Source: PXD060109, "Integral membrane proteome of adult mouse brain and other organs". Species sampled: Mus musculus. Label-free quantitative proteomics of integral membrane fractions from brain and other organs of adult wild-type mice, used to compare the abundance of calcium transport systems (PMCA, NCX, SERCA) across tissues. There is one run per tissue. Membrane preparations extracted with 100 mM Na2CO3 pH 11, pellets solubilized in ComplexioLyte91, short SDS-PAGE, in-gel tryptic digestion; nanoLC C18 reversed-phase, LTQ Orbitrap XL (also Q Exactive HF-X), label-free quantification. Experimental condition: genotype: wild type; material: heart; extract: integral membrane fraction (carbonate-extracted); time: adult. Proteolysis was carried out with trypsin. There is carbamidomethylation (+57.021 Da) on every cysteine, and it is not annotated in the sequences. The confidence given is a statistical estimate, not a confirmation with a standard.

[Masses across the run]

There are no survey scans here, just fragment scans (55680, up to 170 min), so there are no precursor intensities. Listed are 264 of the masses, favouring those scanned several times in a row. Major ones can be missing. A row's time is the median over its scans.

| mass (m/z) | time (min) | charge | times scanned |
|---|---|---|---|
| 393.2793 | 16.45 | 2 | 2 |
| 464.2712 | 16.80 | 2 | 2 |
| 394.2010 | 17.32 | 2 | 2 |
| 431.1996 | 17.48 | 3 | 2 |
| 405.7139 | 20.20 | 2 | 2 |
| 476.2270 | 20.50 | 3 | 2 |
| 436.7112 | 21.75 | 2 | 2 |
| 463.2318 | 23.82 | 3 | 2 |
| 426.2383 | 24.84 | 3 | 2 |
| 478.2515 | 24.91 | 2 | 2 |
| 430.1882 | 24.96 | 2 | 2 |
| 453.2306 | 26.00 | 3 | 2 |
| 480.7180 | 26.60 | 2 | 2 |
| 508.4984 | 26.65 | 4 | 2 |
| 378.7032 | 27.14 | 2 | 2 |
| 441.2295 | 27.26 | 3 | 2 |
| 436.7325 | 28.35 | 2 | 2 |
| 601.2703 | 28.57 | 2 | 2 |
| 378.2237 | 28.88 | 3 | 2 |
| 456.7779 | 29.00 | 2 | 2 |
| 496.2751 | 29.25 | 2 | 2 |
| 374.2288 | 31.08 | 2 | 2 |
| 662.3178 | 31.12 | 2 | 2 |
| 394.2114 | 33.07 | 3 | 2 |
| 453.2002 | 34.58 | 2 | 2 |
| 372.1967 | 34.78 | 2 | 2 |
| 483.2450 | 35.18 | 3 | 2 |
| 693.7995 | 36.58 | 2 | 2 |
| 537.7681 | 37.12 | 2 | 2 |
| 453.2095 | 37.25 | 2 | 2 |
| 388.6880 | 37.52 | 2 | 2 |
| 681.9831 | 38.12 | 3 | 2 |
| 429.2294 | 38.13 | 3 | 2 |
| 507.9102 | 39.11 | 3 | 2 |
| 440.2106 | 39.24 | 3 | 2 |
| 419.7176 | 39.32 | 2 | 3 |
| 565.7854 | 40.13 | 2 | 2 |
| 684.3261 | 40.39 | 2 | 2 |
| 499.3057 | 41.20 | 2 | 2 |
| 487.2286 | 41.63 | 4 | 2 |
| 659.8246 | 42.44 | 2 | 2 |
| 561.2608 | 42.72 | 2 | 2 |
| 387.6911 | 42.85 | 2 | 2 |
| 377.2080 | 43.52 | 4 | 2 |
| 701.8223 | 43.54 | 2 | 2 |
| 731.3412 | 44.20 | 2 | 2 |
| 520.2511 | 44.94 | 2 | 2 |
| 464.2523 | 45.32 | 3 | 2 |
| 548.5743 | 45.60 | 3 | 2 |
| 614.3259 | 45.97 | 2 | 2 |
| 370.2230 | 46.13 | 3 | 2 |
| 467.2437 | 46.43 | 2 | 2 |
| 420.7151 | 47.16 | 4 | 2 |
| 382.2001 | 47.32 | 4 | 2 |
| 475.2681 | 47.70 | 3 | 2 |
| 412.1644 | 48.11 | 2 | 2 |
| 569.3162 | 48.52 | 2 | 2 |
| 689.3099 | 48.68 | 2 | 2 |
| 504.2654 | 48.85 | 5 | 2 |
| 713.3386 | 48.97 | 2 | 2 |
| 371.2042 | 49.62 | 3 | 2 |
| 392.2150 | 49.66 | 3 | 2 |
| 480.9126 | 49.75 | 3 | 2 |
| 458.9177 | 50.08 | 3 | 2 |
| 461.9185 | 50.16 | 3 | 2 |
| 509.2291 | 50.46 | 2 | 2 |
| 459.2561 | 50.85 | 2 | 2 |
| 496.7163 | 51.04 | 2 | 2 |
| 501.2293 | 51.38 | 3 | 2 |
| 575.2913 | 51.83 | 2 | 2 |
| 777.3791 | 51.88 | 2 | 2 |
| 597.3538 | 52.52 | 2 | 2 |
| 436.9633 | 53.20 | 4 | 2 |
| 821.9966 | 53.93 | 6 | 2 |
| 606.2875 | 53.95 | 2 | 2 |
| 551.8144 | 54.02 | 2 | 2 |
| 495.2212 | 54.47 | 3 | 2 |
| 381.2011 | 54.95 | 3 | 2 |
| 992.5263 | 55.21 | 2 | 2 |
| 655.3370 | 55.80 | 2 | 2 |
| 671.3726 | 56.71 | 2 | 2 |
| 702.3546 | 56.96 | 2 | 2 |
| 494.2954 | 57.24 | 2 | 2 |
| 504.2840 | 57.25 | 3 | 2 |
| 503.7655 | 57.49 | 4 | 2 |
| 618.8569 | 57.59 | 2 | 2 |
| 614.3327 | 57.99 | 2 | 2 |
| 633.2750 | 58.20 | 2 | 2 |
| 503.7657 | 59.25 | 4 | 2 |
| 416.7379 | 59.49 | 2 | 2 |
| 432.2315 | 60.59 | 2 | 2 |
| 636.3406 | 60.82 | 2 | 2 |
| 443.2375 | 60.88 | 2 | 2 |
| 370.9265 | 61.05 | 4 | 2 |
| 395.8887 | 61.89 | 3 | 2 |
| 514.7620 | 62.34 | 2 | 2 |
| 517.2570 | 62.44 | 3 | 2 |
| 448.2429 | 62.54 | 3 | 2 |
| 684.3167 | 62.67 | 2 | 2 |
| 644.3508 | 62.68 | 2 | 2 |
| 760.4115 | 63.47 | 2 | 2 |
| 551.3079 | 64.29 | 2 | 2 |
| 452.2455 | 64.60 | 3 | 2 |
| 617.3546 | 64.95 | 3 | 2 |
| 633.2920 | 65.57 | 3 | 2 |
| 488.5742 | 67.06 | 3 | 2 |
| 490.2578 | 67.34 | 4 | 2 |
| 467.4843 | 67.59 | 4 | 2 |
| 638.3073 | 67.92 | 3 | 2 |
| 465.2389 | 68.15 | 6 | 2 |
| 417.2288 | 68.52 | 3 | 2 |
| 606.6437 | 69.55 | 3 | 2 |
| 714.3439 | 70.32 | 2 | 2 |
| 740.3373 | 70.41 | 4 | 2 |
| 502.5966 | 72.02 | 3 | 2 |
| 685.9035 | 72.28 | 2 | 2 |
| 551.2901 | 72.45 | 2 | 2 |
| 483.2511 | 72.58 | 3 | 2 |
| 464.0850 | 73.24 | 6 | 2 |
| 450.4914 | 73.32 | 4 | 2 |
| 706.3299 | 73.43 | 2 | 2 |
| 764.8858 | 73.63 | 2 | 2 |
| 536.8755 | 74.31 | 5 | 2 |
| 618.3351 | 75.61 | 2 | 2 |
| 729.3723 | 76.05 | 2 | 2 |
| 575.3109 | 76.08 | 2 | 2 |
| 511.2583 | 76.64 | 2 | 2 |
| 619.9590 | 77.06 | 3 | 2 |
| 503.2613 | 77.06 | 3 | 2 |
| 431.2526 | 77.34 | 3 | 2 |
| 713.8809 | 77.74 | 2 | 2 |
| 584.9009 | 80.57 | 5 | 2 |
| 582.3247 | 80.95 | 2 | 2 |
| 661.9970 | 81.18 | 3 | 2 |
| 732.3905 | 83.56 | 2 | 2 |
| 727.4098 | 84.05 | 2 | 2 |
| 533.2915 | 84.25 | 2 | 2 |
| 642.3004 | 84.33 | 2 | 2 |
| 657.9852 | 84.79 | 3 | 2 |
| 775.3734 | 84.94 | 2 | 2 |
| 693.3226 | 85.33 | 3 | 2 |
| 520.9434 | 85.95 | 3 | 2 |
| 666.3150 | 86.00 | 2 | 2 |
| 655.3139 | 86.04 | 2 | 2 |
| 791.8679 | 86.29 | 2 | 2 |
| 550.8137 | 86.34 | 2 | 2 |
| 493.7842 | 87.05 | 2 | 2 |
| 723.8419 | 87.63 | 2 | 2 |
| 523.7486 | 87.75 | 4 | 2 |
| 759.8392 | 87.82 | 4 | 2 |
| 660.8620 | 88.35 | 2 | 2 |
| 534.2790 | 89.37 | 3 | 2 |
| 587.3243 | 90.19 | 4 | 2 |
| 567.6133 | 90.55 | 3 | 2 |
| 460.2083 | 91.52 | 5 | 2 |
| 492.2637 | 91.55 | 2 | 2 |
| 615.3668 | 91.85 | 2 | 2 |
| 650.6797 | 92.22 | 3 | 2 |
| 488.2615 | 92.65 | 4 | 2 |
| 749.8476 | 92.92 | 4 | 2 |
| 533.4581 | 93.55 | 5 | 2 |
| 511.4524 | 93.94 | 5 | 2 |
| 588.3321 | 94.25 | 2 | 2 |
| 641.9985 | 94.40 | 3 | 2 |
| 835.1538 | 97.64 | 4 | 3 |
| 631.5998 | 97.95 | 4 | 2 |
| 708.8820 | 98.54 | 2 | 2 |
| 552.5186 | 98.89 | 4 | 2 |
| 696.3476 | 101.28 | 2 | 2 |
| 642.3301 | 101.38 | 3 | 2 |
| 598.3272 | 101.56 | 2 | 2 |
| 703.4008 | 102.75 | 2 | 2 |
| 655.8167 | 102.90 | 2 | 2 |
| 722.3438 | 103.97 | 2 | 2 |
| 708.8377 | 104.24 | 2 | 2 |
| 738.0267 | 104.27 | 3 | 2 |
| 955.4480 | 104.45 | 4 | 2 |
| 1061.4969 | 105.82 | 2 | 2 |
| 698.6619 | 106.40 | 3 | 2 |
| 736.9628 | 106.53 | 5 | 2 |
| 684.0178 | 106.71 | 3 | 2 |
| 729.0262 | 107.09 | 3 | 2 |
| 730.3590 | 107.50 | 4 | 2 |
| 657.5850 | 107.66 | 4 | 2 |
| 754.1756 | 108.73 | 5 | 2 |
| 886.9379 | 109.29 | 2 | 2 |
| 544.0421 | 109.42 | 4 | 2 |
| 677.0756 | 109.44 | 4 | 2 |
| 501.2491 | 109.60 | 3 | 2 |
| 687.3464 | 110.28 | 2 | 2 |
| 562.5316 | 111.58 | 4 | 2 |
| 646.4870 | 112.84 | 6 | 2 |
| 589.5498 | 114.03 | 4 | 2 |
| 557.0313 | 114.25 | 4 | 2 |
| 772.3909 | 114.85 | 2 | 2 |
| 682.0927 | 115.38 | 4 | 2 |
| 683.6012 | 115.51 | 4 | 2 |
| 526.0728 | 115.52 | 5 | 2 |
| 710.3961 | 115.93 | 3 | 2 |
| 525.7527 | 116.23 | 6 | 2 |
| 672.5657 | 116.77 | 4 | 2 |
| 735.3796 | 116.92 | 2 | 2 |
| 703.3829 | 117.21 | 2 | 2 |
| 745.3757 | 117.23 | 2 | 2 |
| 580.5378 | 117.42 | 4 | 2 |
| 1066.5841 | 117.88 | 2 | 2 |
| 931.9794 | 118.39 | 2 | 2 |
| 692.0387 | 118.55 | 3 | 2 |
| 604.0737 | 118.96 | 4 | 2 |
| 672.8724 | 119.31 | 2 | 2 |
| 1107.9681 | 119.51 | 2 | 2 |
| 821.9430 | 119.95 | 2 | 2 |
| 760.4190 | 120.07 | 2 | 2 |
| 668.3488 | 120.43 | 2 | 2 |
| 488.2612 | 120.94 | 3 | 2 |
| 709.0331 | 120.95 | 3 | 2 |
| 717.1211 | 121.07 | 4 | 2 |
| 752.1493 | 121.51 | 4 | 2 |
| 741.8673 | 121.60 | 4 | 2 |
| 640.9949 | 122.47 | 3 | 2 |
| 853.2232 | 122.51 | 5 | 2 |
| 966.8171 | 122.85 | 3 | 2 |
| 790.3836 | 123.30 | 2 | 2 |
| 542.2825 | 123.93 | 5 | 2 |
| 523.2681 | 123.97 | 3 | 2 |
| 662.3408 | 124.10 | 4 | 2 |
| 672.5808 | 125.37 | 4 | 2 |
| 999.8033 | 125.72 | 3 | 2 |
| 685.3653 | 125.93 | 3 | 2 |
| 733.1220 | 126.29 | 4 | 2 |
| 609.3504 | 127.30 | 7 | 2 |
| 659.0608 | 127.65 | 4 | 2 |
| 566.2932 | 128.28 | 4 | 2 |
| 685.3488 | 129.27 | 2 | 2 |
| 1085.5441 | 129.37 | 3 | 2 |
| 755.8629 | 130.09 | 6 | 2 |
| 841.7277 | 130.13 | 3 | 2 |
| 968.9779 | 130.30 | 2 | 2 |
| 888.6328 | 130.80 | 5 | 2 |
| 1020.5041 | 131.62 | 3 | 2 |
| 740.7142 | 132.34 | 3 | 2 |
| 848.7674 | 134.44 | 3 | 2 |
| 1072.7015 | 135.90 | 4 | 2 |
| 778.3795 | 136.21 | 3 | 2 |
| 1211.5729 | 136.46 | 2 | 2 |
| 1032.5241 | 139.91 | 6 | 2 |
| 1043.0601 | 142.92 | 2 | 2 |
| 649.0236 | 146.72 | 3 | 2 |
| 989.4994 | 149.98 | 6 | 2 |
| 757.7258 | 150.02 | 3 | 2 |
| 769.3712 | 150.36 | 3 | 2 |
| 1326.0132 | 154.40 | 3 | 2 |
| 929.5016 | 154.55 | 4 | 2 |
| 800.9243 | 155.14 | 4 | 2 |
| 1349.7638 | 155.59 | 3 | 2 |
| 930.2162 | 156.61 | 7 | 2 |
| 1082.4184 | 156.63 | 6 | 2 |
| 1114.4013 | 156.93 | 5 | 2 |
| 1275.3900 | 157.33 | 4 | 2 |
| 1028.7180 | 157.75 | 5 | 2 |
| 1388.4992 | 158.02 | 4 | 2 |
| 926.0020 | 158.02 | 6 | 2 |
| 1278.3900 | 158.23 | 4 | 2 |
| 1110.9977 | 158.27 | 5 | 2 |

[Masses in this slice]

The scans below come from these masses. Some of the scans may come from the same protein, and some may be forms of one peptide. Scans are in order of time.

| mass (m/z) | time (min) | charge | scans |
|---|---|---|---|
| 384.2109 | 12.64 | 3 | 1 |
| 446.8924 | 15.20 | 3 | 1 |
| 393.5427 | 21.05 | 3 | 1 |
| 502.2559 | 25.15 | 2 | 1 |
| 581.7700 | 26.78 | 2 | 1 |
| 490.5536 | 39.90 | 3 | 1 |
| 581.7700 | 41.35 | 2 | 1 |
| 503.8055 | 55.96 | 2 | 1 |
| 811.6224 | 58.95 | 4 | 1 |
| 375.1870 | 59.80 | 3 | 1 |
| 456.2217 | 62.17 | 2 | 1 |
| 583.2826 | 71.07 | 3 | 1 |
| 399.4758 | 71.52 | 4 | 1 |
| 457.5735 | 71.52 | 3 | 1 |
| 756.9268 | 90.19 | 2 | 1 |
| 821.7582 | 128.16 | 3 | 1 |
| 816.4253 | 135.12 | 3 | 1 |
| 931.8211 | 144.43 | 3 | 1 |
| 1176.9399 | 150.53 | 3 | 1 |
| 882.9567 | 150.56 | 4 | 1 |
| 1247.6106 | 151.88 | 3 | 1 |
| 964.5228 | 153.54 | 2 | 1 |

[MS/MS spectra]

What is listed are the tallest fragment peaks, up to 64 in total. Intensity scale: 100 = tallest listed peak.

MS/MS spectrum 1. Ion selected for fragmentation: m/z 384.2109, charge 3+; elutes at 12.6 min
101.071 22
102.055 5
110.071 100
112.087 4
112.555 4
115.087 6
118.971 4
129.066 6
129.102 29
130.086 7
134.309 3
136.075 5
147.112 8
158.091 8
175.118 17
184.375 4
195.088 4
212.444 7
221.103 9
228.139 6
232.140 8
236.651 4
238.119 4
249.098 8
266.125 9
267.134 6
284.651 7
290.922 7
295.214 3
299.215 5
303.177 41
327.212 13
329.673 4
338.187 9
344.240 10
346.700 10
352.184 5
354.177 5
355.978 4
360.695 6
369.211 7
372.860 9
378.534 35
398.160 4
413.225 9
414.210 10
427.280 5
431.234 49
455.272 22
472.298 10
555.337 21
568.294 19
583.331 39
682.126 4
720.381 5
Explained peaks: y1+ (175.118); y2+ (232.140); y3+ (303.177); y4+ (431.234); y5+ (568.294); y5++ (284.651); b3+ (327.212); b4+ (455.272); b4++ (228.139); b5+ (583.331); b6+ (720.381); b6++ (360.695); y1-NH3+ (158.091); y4-H2O+ (413.225); y4-NH3+ (414.210); b6-NH3++ (352.184); a3+ (299.215); a5+ (555.337); precursor-NH3+++ (378.534); AG internal (129.066); QH internal (266.125); Imm-Q (101.071); Imm-H (110.071); Imm-R-NH3 (112.087)
Plausible peptides:
- RGLQQHQAGR	very strong

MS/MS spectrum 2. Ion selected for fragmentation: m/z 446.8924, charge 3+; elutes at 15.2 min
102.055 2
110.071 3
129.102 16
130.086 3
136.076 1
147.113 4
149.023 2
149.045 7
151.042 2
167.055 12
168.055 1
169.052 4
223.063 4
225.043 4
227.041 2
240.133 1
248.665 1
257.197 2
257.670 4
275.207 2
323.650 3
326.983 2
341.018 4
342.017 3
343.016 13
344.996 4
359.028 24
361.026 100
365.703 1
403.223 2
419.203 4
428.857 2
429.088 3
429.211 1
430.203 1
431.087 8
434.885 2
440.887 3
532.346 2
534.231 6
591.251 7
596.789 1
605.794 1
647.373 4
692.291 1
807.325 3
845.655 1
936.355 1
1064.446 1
Explained peaks: y1+ (147.113); y2+ (275.207); y5+ (532.346); y6+ (647.373); b6+ (692.291); b7+ (807.325); b10+ (1064.446); b11++ (596.789); y1-H2O+ (129.102); y1-NH3+ (130.086); y2-H2O+ (257.197); y5-H2O++ (257.670); precursor-H2O+++ (440.887); Imm-E (102.055)
Plausible peptides:
- SFERGDDISGKK	strong

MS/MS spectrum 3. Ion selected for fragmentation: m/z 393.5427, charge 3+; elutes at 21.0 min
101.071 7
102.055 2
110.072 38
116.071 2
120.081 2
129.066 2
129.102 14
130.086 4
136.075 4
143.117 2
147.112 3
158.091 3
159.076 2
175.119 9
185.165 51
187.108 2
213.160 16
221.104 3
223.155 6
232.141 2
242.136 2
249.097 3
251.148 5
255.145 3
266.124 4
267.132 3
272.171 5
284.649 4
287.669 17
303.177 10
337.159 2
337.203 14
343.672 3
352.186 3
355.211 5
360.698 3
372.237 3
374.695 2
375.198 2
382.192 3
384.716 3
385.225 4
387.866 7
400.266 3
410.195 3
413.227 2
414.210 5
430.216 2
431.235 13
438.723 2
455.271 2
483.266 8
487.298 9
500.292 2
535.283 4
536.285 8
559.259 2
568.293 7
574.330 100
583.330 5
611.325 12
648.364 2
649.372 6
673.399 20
Compared with scan 1, this peptide measures about 28.00 Da heavier. The peaks in common include scan 1's y1+, y2+, y3+, y4+, y5+ and y5++. Moved by the same mass, divided by the ion's charge: that scan's b3+ to 355.211, b4+ to 483.266, b4++ to 242.136, b5+ to 611.325, b6++ to 374.695.
Explained peaks: y1+ (175.119); y2+ (232.141); y3+ (303.177); y4+ (431.235); y5+ (568.293); y5++ (284.649); b3+ (355.211); b4+ (483.266); b4++ (242.136); b5+ (611.325); b6++ (374.695); b7++ (438.723); y1-NH3+ (158.091); y4-H2O+ (413.227); y4-NH3+ (414.210); b7-NH3++ (430.216); a4+ (455.271); a5+ (583.330); precursor-NH3+++ (387.866); HQA internal (337.159); Imm-Q (101.071); Imm-H (110.072)
Plausible peptides:
- [Formyl]-RGLQQHQAGR	moderate

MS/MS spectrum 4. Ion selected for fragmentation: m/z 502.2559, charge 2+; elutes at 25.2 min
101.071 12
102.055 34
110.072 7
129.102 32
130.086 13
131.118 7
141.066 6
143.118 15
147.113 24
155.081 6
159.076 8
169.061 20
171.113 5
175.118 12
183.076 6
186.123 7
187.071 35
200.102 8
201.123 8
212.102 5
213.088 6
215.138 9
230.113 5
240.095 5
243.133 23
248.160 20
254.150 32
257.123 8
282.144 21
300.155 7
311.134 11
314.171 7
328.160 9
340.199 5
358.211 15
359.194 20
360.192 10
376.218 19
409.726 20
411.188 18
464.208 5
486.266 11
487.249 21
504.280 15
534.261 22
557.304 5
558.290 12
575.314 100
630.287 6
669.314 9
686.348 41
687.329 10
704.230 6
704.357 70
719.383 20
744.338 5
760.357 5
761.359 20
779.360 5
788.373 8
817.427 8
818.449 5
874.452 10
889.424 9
Explained peaks: y1+ (147.113); y2+ (248.160); y3+ (376.218); y4+ (504.280); y5+ (575.314); y6+ (704.357); b2+ (187.071); b3+ (300.155); y1-H2O+ (129.102); y1-NH3+ (130.086); y3-H2O+ (358.211); y3-NH3+ (359.194); y4-H2O+ (486.266); y4-NH3+ (487.249); y5-H2O+ (557.304); y5-NH3+ (558.290); y6-H2O+ (686.348); y6-NH3+ (687.329); b2-H2O+ (169.061); b3-H2O+ (282.144); b4-H2O+ (411.188); a1+ (102.055); a2+ (159.076); GL-CO internal (143.118); GL internal (171.113); AQ internal (200.102); QT-H2O internal (212.102); LE-CO internal (215.138); QT internal (230.113); LE internal (243.133); QQ internal (257.123); LEA internal (314.171); AQQ internal (328.160); Imm-Q (101.071)
Plausible peptides:
- EGLEAQQTK	very strong

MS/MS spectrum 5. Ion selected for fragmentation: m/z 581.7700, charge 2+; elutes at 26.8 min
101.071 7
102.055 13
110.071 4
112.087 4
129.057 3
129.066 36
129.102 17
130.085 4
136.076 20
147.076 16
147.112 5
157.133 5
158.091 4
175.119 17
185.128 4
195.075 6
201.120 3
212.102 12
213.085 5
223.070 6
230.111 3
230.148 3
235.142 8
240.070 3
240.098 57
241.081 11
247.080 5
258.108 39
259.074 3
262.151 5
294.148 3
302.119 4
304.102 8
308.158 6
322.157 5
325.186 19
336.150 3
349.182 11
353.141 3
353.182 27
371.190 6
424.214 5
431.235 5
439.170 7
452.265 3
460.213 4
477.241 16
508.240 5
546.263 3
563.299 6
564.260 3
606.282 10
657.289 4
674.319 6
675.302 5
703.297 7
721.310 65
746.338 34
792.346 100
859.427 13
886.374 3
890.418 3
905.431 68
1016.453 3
Explained peaks: y1+ (175.119); y2+ (262.151); y3+ (349.182); y4+ (477.241); y5+ (606.282); y6+ (721.310); y7+ (792.346); y8+ (905.431); b2+ (258.108); b3+ (371.190); y1-NH3+ (158.091); y4-NH3+ (460.213); y6-H2O+ (703.297); y9-H2O++ (508.240); b2-H2O+ (240.098); b2-NH3+ (241.081); b3-H2O+ (353.182); b4-H2O+ (424.214); a1+ (102.055); a2+ (230.111); IA-CO internal (157.133); IA internal (185.128); Imm-Q (101.071); Imm-R-NH3 (112.087)
Plausible peptides:
- EQIAS[Formyl]EQSSR	strong

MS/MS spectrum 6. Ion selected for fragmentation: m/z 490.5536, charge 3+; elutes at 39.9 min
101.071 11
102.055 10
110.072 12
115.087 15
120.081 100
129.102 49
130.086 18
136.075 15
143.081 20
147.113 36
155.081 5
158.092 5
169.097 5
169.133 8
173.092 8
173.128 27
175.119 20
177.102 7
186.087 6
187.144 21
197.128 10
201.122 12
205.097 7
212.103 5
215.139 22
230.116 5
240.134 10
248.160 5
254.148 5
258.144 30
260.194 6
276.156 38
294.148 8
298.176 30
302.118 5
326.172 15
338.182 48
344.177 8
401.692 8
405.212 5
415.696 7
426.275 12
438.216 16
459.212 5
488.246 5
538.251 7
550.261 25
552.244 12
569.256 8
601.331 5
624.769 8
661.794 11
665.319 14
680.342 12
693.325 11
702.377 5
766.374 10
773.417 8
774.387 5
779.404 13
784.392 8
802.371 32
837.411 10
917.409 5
Explained peaks: y1+ (147.113); y2+ (276.156); y6+ (693.325); y7++ (415.696); y8+ (917.409); y8++ (459.212); y10++ (569.256); y12++ (661.794); b2+ (205.097); y1-H2O+ (129.102); y1-NH3+ (130.086); y2-H2O+ (258.144); y11-NH3++ (624.769); a2+ (177.102); Imm-Q (101.071); Imm-E (102.055); Imm-H (110.072); Imm-F (120.081); Imm-Y (136.075)
Plausible peptides:
- FGQGYSHGTCVEK	very strong

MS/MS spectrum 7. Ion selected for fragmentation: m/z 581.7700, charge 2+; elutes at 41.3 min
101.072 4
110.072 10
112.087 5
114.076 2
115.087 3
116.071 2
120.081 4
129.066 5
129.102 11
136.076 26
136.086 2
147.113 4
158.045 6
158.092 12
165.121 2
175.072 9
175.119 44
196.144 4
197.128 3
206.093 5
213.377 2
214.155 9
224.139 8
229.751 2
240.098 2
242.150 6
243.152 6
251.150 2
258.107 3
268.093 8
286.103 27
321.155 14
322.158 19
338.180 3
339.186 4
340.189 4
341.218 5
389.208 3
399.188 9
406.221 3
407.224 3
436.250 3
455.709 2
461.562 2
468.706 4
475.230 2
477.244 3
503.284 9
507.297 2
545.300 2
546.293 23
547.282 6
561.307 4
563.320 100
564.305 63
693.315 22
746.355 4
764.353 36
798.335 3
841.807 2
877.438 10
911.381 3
Explained peaks: y1+ (175.119); y4+ (477.244); y6+ (693.315); y7+ (764.353); y8+ (877.438); b1+ (158.045); b2+ (286.103); b3+ (399.188); y1-NH3+ (158.092); b2-H2O+ (268.093); a2+ (258.107); Imm-Q (101.072); Imm-R-NH3 (112.087)
Plausible peptides:
- [Formyl]-EQIASEQSSR	strong

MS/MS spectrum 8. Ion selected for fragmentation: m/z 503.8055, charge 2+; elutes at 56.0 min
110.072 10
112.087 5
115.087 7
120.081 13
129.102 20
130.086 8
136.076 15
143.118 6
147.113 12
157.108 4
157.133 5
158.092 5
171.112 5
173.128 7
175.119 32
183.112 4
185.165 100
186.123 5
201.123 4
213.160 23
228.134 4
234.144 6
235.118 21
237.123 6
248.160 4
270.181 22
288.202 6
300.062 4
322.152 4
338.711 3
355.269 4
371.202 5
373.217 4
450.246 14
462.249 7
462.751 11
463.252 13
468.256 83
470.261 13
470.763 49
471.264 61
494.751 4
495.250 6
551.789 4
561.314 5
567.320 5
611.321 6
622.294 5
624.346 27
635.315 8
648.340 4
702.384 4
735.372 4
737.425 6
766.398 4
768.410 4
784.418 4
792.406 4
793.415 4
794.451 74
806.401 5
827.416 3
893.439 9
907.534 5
Explained peaks: y1+ (147.113); y2+ (234.144); y3+ (371.202); y4+ (468.256); y5+ (567.320); y6+ (624.346); y7+ (737.425); y8+ (794.451); y9+ (907.534); b2+ (213.160); b3+ (270.181); y1-H2O+ (129.102); y1-NH3+ (130.086); y4-H2O+ (450.246); a2+ (185.165); IG-CO internal (143.118); IG internal (171.112); GLG internal (228.134); PH internal (235.118); PHS internal (322.152); Imm-H (110.072)
Plausible peptides:
- VIGLGVPHSK	very strong

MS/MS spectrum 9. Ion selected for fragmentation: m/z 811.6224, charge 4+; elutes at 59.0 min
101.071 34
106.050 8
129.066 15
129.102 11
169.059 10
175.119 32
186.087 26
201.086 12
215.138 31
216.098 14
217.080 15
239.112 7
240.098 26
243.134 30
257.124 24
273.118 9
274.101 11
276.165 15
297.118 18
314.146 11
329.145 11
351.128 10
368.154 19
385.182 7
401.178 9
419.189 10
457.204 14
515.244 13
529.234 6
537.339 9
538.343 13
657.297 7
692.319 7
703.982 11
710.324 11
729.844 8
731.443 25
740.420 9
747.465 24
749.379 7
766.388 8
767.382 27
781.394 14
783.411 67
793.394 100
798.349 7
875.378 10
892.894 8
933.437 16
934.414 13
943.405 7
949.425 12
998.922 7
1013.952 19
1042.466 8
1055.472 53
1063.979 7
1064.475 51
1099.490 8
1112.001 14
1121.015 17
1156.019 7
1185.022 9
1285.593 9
Explained peaks: y1+ (106.050); y4+ (419.189); y8+ (875.378); y21++ (1156.019); b2+ (243.134); b5+ (515.244); b9+ (933.437); b18++ (949.425); b19++ (1013.952); b20++ (1064.475); b21++ (1121.015); y2-H2O+ (216.098); y2-NH3+ (217.080); y3-H2O+ (273.118); y3-NH3+ (274.101); y4-H2O+ (401.178); y5-H2O+ (529.234); y6-H2O+ (657.297); y10-NH3+ (1099.490); b7-NH3+ (692.319); b20-H2O++ (1055.472); b21-H2O++ (1112.001); a2+ (215.138); QQG internal (314.146); QAE internal (329.145); QQQ internal (385.182); QAEQ internal (457.204); Imm-Q (101.071)
Plausible peptides:
- LEGQSPPHSPPKGPEEDDETIQAEQQQGQS	strong

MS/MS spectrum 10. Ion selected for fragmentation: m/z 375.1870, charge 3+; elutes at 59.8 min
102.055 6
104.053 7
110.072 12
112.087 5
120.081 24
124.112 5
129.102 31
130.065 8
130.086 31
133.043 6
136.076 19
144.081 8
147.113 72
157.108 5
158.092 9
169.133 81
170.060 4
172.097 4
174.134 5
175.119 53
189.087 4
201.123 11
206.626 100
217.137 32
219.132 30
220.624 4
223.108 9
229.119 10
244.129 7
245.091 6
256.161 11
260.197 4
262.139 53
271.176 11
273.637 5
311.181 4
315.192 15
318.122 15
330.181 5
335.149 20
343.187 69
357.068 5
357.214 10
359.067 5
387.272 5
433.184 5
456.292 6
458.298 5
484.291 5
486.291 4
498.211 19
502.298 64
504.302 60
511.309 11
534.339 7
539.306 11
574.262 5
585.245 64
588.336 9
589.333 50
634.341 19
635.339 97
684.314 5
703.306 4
Explained peaks: y1+ (175.119); y2+ (335.149); y3+ (498.211); y4+ (585.245); y5+ (684.314); b2+ (343.187); b2++ (172.097); b3++ (220.624); b4+ (539.306); y1-H2O+ (157.108); y1-NH3+ (158.092); y2-NH3+ (318.122); a2+ (315.192); Imm-R-NH3 (112.087); Imm-C(cam) (133.043); Imm-Y (136.076)
Plausible peptides:
- RWPVSYCR	very strong

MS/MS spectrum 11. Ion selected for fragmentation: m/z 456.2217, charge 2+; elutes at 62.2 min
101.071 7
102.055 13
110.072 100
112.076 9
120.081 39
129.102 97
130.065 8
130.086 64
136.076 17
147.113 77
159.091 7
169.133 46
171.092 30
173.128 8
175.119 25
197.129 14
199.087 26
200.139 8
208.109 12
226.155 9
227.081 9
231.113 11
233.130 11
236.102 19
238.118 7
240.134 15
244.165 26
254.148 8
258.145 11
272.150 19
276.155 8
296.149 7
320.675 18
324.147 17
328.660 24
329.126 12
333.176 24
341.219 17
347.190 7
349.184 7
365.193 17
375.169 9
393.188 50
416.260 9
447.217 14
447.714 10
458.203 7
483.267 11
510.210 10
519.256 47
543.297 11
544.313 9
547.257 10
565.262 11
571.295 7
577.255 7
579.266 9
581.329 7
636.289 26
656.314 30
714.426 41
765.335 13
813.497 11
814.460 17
Explained peaks: y1+ (147.113); y2+ (276.155); y3+ (333.176); y4+ (519.256); y5+ (656.314); y5++ (328.660); b3+ (393.188); b4+ (579.266); b5+ (636.289); b6+ (765.335); y1-H2O+ (129.102); y1-NH3+ (130.086); y2-H2O+ (258.145); b2-H2O+ (238.118); a3+ (365.193); precursor-H2O++ (447.217); precursor-NH3++ (447.714); HW-CO internal (296.149); HW internal (324.147); HWGE internal (510.210); Imm-E (102.055); Imm-H (110.072); Imm-W (159.091)
Plausible peptides:
- [Formyl]-NLHWGEK	moderate

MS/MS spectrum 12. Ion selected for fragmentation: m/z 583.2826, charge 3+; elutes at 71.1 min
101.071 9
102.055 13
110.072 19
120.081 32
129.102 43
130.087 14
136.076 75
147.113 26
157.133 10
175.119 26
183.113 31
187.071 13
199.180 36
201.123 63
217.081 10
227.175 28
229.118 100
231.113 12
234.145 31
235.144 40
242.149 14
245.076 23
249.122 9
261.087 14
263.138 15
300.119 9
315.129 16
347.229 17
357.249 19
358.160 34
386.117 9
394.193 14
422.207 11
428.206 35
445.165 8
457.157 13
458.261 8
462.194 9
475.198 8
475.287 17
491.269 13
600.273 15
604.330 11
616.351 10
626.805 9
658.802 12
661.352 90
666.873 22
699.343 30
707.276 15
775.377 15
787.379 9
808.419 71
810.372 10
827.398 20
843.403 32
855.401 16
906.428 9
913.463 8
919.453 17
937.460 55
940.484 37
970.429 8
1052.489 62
Explained peaks: nothing assigned
Plausible peptides: unassigned

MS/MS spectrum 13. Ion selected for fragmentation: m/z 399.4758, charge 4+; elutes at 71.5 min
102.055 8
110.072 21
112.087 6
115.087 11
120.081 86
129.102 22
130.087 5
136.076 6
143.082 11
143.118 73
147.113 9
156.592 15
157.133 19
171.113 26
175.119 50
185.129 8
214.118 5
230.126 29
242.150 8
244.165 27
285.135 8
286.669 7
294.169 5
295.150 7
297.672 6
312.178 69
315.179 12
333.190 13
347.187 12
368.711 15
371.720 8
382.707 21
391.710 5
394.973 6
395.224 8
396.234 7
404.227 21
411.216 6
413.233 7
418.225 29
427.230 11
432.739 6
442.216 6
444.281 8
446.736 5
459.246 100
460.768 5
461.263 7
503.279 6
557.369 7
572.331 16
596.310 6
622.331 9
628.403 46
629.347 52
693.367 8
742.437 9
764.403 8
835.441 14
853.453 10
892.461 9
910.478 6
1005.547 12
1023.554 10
Explained peaks: y1+ (175.119); y2+ (312.178); y2++ (156.592); y3+ (459.246); y3++ (230.126); y4+ (572.331); y4++ (286.669); y5+ (629.347); y5++ (315.179); y6+ (742.437); y6++ (371.720); b5+++ (214.118); b7++ (391.710); b8+ (853.453); b8++ (427.230); b10+ (1023.554); y2-H2O+ (294.169); y2-NH3+ (295.150); y3-NH3+ (442.216); b3-H2O+ (396.234); b5-H2O+ (622.331); b6-H2O+ (693.367); b6-H2O++ (347.187); b7-H2O+ (764.403); b7-H2O++ (382.707); b8-H2O+ (835.441); b8-H2O++ (418.225); b10-H2O+ (1005.547); b10-H2O++ (503.279); a1+ (102.055); precursor-H2O++++ (394.973); AA-CO internal (115.087); AA internal (143.082); AL-CO internal (157.133); AL internal (185.129); FH internal (285.135); Imm-H (110.072); Imm-R-NH3 (112.087); Imm-F (120.081); precursor-H2O++++ isotope (395.224)
Plausible peptides:
- EKRPEAAALGLFHR	very strong
Likely co-fragmented peptide: AVAISLPK (2+), giving y1+ (147.113); b2+ (171.113); b3+ (242.150); y2+ (244.165); y4+ (444.281); y5+ (557.369); y6+ (628.403)

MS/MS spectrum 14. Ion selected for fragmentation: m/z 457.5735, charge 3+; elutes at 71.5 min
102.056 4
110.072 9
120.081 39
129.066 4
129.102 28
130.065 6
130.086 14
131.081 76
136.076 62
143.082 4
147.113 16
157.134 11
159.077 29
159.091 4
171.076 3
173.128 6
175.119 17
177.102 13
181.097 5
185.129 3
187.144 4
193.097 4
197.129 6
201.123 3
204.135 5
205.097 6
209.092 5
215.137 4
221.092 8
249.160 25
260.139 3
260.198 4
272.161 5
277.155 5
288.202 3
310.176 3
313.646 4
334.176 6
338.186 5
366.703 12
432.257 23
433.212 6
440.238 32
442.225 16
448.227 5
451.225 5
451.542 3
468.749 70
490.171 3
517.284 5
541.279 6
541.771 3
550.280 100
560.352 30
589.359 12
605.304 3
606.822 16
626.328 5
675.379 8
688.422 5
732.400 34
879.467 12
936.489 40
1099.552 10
Explained peaks: y1+ (175.119); y2+ (288.202); y4+ (432.257); y5+ (560.352); y6+ (675.379); y7+ (732.400); y7++ (366.703); y8+ (879.467); y8++ (440.238); y9+ (936.489); y9++ (468.749); y10+ (1099.552); y10++ (550.280); y11++ (606.822); b2+ (159.077); b3+ (272.161); y10-H2O++ (541.279); y10-NH3++ (541.771); a2+ (131.081); AI-CO internal (157.134); SL-CO internal (173.128); GF-CO internal (177.102); AI internal (185.129); YG-CO internal (193.097); SL internal (201.123); GF internal (205.097); YG internal (221.092); IY-CO internal (249.160); IY internal (277.155); IYG internal (334.176); Imm-F (120.081); Imm-Y (136.076)
Plausible peptides:
- SAIYGFGDKGSLR	very strong

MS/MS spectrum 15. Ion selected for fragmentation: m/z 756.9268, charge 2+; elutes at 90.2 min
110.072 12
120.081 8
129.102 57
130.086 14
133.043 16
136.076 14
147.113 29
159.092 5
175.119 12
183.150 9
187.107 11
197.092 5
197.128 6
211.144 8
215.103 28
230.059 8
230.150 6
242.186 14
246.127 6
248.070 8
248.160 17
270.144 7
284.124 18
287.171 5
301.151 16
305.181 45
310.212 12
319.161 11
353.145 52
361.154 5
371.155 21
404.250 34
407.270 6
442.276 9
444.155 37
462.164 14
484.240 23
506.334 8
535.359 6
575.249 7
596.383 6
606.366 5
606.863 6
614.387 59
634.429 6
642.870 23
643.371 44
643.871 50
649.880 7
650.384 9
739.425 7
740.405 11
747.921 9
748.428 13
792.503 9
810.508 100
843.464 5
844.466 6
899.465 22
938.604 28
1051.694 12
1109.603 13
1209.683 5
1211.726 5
Explained peaks: y1+ (147.113); y2+ (248.160); y3+ (305.181); y4+ (404.250); y6+ (614.387); y8+ (810.508); y9+ (938.604); y10+ (1051.694); y11+ (1211.726); y11++ (606.366); y12++ (649.880); b2+ (215.103); b4+ (462.164); b5+ (575.249); b8+ (899.465); b10+ (1109.603); y1-H2O+ (129.102); y1-NH3+ (130.086); y2-H2O+ (230.150); y3-H2O+ (287.171); y8-H2O+ (792.503); b2-H2O+ (197.092); b3-H2O+ (284.124); b4-H2O+ (444.155); a2+ (187.107); precursor-H2O++ (747.921); PI-CO internal (183.150); PV internal (197.128); PI internal (211.144); SC-H2O internal (230.059); LK internal (242.186); SC internal (248.070); VPI internal (310.212); SCL internal (361.154); PVPIV internal (506.334); Imm-C(cam) (133.043); y11++ isotope (606.863); y12++ isotope (650.384); precursor-H2O++ isotope (748.428)
Plausible peptides:
- [Formyl]-SVSCLKPVPIVGTK	strong
- S[Formyl]VSCLKPVPIVGTK	very weak

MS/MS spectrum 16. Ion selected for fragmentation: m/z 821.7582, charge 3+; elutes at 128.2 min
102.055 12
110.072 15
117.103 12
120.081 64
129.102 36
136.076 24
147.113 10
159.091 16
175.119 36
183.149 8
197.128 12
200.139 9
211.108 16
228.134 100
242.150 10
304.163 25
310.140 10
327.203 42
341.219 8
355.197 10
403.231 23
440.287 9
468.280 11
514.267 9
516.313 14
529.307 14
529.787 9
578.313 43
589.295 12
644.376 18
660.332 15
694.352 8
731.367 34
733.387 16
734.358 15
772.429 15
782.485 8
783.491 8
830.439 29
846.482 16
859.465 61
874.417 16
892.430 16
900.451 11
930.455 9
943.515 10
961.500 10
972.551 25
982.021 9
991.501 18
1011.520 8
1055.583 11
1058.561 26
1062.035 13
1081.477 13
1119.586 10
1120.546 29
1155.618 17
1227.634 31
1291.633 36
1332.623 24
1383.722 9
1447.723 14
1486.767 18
Explained peaks: y1+ (175.119); y2+ (304.163); y3+ (403.231); y4+ (516.313); y5+ (644.376); y6+ (772.429); y7+ (859.465); y8+ (972.551); y9+ (1119.586); y11+ (1291.633); y13+ (1447.723); b2+ (228.134); b3+ (327.203); b4+ (440.287); y9-CH4SO+ (1055.583); y11-CH4SO+ (1227.634); y13-CH4SO+ (1383.722); b2-NH3+ (211.108); b12-NH3+ (1155.618); a2+ (200.139); QVL internal (341.219); Imm-E (102.055)
Plausible peptides:
- VQVLTAGSLM[Oxidation]GVGDM[Oxidation]ISQQLVER	very strong

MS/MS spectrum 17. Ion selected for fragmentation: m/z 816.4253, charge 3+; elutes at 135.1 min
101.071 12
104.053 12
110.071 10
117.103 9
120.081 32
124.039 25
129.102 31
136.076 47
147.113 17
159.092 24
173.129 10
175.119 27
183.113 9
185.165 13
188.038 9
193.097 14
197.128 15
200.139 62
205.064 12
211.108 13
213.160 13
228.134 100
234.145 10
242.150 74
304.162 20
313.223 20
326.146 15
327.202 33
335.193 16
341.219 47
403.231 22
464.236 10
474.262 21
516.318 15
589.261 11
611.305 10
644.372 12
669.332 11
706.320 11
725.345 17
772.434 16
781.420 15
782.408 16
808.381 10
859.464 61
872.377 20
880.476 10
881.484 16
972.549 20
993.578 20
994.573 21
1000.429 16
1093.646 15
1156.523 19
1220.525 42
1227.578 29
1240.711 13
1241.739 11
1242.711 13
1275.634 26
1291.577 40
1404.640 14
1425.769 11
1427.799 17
Relative to scan 16, the neutral mass is about 16.00 Da lighter. Shared peaks include that scan's y1+, y2+, y3+, y4+, y5+, y6+, y7+ and y8+. Moved by the same mass: scan 16's y11+ to 1275.634.
Explained peaks: y1+ (175.119); y2+ (304.162); y3+ (403.231); y4+ (516.318); y5+ (644.372); y6+ (772.434); y7+ (859.464); y8+ (972.549); y11+ (1275.634); b2+ (228.134); b3+ (327.202); b2-NH3+ (211.108); a2+ (200.139); Imm-Q (101.071); Imm-M (104.053)
Plausible peptides:
- VQVLTAGSLM[Oxidation]GVGDMISQQLVER	strong
Likely co-fragmented peptide: GALVLGYEGWLAGYQM[Oxidation]NFETSK (3+), giving y1+ (147.113); y2+ (234.145); b3+ (242.150); y3+ (335.193); b4+ (341.219); y4+ (464.236); y5+ (611.305); y6+ (725.345); y7+ (872.377); y10+ (1220.525); y12+ (1404.640)

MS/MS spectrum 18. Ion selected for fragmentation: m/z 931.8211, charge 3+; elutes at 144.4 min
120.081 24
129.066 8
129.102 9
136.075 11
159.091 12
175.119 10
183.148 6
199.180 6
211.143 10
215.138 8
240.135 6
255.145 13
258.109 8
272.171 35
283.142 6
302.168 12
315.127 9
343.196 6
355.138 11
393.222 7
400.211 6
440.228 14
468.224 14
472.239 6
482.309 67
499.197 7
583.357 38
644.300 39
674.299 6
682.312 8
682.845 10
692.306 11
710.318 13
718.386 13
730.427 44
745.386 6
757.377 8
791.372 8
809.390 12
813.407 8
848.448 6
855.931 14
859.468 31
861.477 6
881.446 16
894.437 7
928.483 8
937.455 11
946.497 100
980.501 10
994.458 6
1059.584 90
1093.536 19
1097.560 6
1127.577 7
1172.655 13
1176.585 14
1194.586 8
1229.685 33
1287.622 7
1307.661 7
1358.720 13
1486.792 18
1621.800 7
Explained peaks: y1+ (175.119); y2+ (272.171); y4+ (482.309); y5+ (583.357); y6+ (730.427); y7+ (859.468); y8+ (946.497); y9+ (1059.584); y10+ (1172.655); y11+ (1229.685); y12+ (1358.720); y14+ (1486.792); b7+ (710.318); b8+ (809.390); b9+ (937.455); b10+ (994.458); b11+ (1093.536); b12+ (1194.586); b13+ (1307.661); b17+ (1621.800); y2-NH3+ (255.145); y8-H2O+ (928.483); b7-H2O+ (692.306); b8-CH4SO+ (745.386); b8-H2O+ (791.372); b12-H2O+ (1176.585); GA internal (129.066); PL-CO internal (183.148); PL internal (211.143); TL internal (215.138); GAE internal (258.109); TLGA internal (343.196); Imm-F (120.081)
Plausible peptides:
- GM[Oxidation]GSTFIVQGVTLGAEGIISEFTPLPR	very strong

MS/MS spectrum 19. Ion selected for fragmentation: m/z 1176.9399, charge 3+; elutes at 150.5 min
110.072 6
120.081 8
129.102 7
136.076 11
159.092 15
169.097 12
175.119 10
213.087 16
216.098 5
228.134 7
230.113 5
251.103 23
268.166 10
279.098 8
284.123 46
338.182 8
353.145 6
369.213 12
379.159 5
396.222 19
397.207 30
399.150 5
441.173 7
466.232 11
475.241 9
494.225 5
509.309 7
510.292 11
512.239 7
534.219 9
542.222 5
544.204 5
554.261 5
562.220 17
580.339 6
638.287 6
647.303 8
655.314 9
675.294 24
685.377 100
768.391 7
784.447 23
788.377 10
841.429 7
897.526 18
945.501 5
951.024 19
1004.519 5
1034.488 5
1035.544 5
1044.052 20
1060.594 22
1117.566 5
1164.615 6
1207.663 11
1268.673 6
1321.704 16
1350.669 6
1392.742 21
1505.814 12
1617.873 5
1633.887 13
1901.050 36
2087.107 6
Explained peaks: y1+ (175.119); y2+ (338.182); y3+ (475.241); y5+ (685.377); y6+ (784.447); y7+ (897.526); y8+ (1060.594); y9+ (1207.663); y10+ (1321.704); y11+ (1392.742); y12+ (1505.814); y13+ (1633.887); y16+ (1901.050); y16++ (951.024); y17+ (2087.107); b2+ (279.098); b5+ (562.220); b6+ (675.294); b7+ (788.377); y17-NH3++ (1035.544); b5-H2O+ (544.204); a2+ (251.103); a5+ (534.219); a6+ (647.303); PA internal (169.097); PD internal (213.087); TN internal (216.098); VQ internal (228.134); PAV internal (268.166); PDA internal (284.123); TNY internal (379.159); PAVQ internal (396.222); PDAL internal (397.207); NYY internal (441.173); PAVQL internal (509.309); PDALI internal (510.292); TNYY internal (542.222); NYYL internal (554.261); Imm-H (110.072); Imm-F (120.081); Imm-Y (136.076); Imm-W (159.092)
Plausible peptides:
- DYPDALITNYYLWPAVQLANFYLVPLHYR	very strong

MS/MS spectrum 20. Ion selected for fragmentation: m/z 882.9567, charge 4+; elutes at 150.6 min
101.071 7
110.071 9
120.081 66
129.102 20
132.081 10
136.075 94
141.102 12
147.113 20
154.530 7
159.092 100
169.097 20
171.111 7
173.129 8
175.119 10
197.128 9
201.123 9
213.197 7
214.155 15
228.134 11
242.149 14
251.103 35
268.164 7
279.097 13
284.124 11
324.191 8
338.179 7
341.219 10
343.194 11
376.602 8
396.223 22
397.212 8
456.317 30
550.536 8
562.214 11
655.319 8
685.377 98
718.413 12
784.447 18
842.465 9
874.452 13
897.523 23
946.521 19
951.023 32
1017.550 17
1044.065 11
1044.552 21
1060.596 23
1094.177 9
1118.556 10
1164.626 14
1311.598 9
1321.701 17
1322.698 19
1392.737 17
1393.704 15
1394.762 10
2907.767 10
The same neutral mass as scan 19, at another charge and at about the same time. Shared peaks include scan 19's y2+, y5+, y6+, y7+, y8+, y10+, y11+ and y16++.
Explained peaks: y1+ (175.119); y2+ (338.179); y5+ (685.377); y5++ (343.194); y6+ (784.447); y7+ (897.523); y8+ (1060.596); y10+ (1321.701); y11+ (1392.737); y16++ (951.023); y17++ (1044.065); b2+ (279.097); b5+ (562.214); b11-H2O+ (1311.598); a2+ (251.103); PA-CO internal (141.102); PA internal (169.097); AV internal (171.111); VP internal (197.128); QL-CO internal (214.155); VQ internal (228.134); QL internal (242.149); PAV internal (268.164); PDA internal (284.124); VQL internal (341.219); PAVQ internal (396.223); Imm-Q (101.071); Imm-H (110.071); Imm-F (120.081); Imm-Y (136.075); Imm-W (159.092); y10+ isotope (1322.698)
Plausible peptides:
- DYPDALITNYYLWPAVQLANFYLVPLHYR	strong

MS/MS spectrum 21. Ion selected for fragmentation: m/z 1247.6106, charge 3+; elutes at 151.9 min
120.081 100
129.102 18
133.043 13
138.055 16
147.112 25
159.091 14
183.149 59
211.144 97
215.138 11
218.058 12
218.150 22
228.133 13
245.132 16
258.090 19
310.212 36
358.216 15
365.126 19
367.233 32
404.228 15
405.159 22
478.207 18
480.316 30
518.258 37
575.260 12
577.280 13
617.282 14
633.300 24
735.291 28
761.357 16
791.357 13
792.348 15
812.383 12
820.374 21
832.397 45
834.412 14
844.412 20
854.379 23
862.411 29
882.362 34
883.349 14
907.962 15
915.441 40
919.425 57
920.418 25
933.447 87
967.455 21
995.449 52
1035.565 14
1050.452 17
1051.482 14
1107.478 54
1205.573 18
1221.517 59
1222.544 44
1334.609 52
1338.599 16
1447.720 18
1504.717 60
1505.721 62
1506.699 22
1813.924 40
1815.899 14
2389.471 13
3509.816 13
Explained peaks: y1+ (147.112); y2+ (218.150); y3+ (404.228); y5+ (633.300); y6+ (761.357); y7+ (832.397); y8+ (919.425); y10+ (1107.478); y11+ (1221.517); y12+ (1334.609); y14+ (1504.717); y17+ (1813.924); b2+ (245.132); b3+ (358.216); b8+ (862.411); b9+ (933.447); y1-H2O+ (129.102); b9-H2O+ (915.441); a8+ (834.412); LP-CO internal (183.149); LP internal (211.144); GC internal (218.058); LN internal (228.133); PC internal (258.090); PLV internal (310.212); GCF internal (365.126); PLVG internal (367.233); PCF internal (405.159); PLVGI internal (480.316); PCFLG internal (575.260); PCFLGC internal (735.291); Imm-F (120.081); Imm-C(cam) (133.043); Imm-W (159.091); y14+ isotope (1505.721)
Plausible peptides:
- MLLDQGGFAPCFLGCFLPLVGILNGMSAQDNWAK	very strong

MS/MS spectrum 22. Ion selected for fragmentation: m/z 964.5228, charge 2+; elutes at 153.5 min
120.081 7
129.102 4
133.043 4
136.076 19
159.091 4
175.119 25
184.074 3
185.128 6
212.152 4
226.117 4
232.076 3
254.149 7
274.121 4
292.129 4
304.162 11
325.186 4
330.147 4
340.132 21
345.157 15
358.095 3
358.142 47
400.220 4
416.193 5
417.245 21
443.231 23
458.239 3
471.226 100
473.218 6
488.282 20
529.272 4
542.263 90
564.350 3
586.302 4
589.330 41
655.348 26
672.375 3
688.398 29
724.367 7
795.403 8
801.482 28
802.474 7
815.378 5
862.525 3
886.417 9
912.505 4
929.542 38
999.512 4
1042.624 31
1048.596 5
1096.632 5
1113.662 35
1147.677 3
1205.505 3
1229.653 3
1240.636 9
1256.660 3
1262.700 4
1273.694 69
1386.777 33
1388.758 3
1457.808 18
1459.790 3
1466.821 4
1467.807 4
Explained peaks: y6+ (688.398); y7+ (801.482); y8+ (929.542); y9+ (1042.624); y10+ (1113.662); b6+ (815.378); b7+ (886.417); b8+ (999.512); b10+ (1240.636); y1-H2O+ (129.102); y8-NH3+ (912.505); y10-NH3+ (1096.632); Imm-C(cam) (133.043)
Plausible peptides:
- LQEQCRALQIQGVKEK	moderate
- LQEQRCALQIQGVKEK	very weak

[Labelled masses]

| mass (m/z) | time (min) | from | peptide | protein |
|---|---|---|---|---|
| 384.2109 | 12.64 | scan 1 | RGLQQHQAGR | Mpv17 |
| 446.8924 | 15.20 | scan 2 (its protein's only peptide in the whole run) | SFERGDDISGKK | Matcap2 (rests on one peptide) |
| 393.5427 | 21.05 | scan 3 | [Formyl]-RGLQQHQAGR (uncertain) | Mpv17, if the peptide is right |
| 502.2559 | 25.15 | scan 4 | EGLEAQQTK | Ccdc51 |
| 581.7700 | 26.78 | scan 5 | EQIAS[Formyl]EQSSR | Sccpdh |
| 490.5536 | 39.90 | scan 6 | FGQGYSHGTCVEK | Sccpdh |
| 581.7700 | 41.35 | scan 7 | [Formyl]-EQIASEQSSR | Sccpdh |
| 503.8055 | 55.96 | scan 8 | VIGLGVPHSK | Slc25a46 |
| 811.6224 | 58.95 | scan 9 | LEGQSPPHSPPKGPEEDDETIQAEQQQGQS | Ecsit |
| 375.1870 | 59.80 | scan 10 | RWPVSYCR | Sccpdh |
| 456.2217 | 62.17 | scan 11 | [Formyl]-NLHWGEK (uncertain) | Slc25a46, if the peptide is right |
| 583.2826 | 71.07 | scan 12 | not assigned | - |
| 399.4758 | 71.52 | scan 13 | EKRPEAAALGLFHR | Ccdc51 |
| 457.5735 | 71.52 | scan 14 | SAIYGFGDKGSLR | Sccpdh |
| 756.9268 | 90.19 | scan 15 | [Formyl]-SVSCLKPVPIVGTK (site uncertain) | Sccpdh |
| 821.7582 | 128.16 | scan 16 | VQVLTAGSLM[Oxidation]GVGDM[Oxidation]ISQQLVER | Mpv17 |
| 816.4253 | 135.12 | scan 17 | VQVLTAGSLM[Oxidation]GVGDMISQQLVER | Mpv17 |
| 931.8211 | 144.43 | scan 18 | GM[Oxidation]GSTFIVQGVTLGAEGIISEFTPLPR | Slc25a46 |
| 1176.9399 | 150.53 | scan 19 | DYPDALITNYYLWPAVQLANFYLVPLHYR | Mpv17 |
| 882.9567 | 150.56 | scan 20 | DYPDALITNYYLWPAVQLANFYLVPLHYR | Mpv17 |
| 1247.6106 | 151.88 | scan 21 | MLLDQGGFAPCFLGCFLPLVGILNGMSAQDNWAK | Mpv17 |
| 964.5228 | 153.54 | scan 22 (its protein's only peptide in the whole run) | LQEQCRALQIQGVKEK (uncertain) | Ccdc183, if the peptide is right (rests on one peptide) |

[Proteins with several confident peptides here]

- Scans 1, 16, 17, 19, 20 and 21: 4 peptides of Mitochondrial inner membrane protein Mpv17 (Mpv17, P19258). These scans cover residues 18-50, 89-122 and 126-154 of its 176 residues. Scan 3 may belong here too.
- Scans 4 and 13: 2 peptides of Mitochondrial potassium channel (Ccdc51, Q3URS9). These scans cover residues 43-56 and 118-126 of its 406 residues.
- Scans 5, 6, 7, 10, 14 and 15: 5 peptides of Saccharopine dehydrogenase-like oxidoreductase (Sccpdh, Q8R127). These scans cover residues 30-39, 199-211, 215-228, 232-239 and 341-353 of its 429 residues.
- Scans 8 and 18: 2 peptides of Mitochondrial outer membrane protein SLC25A46 (Slc25a46, Q9CQS4). These scans cover residues 162-188 and 247-256 of its 418 residues. Scan 11 may belong here too.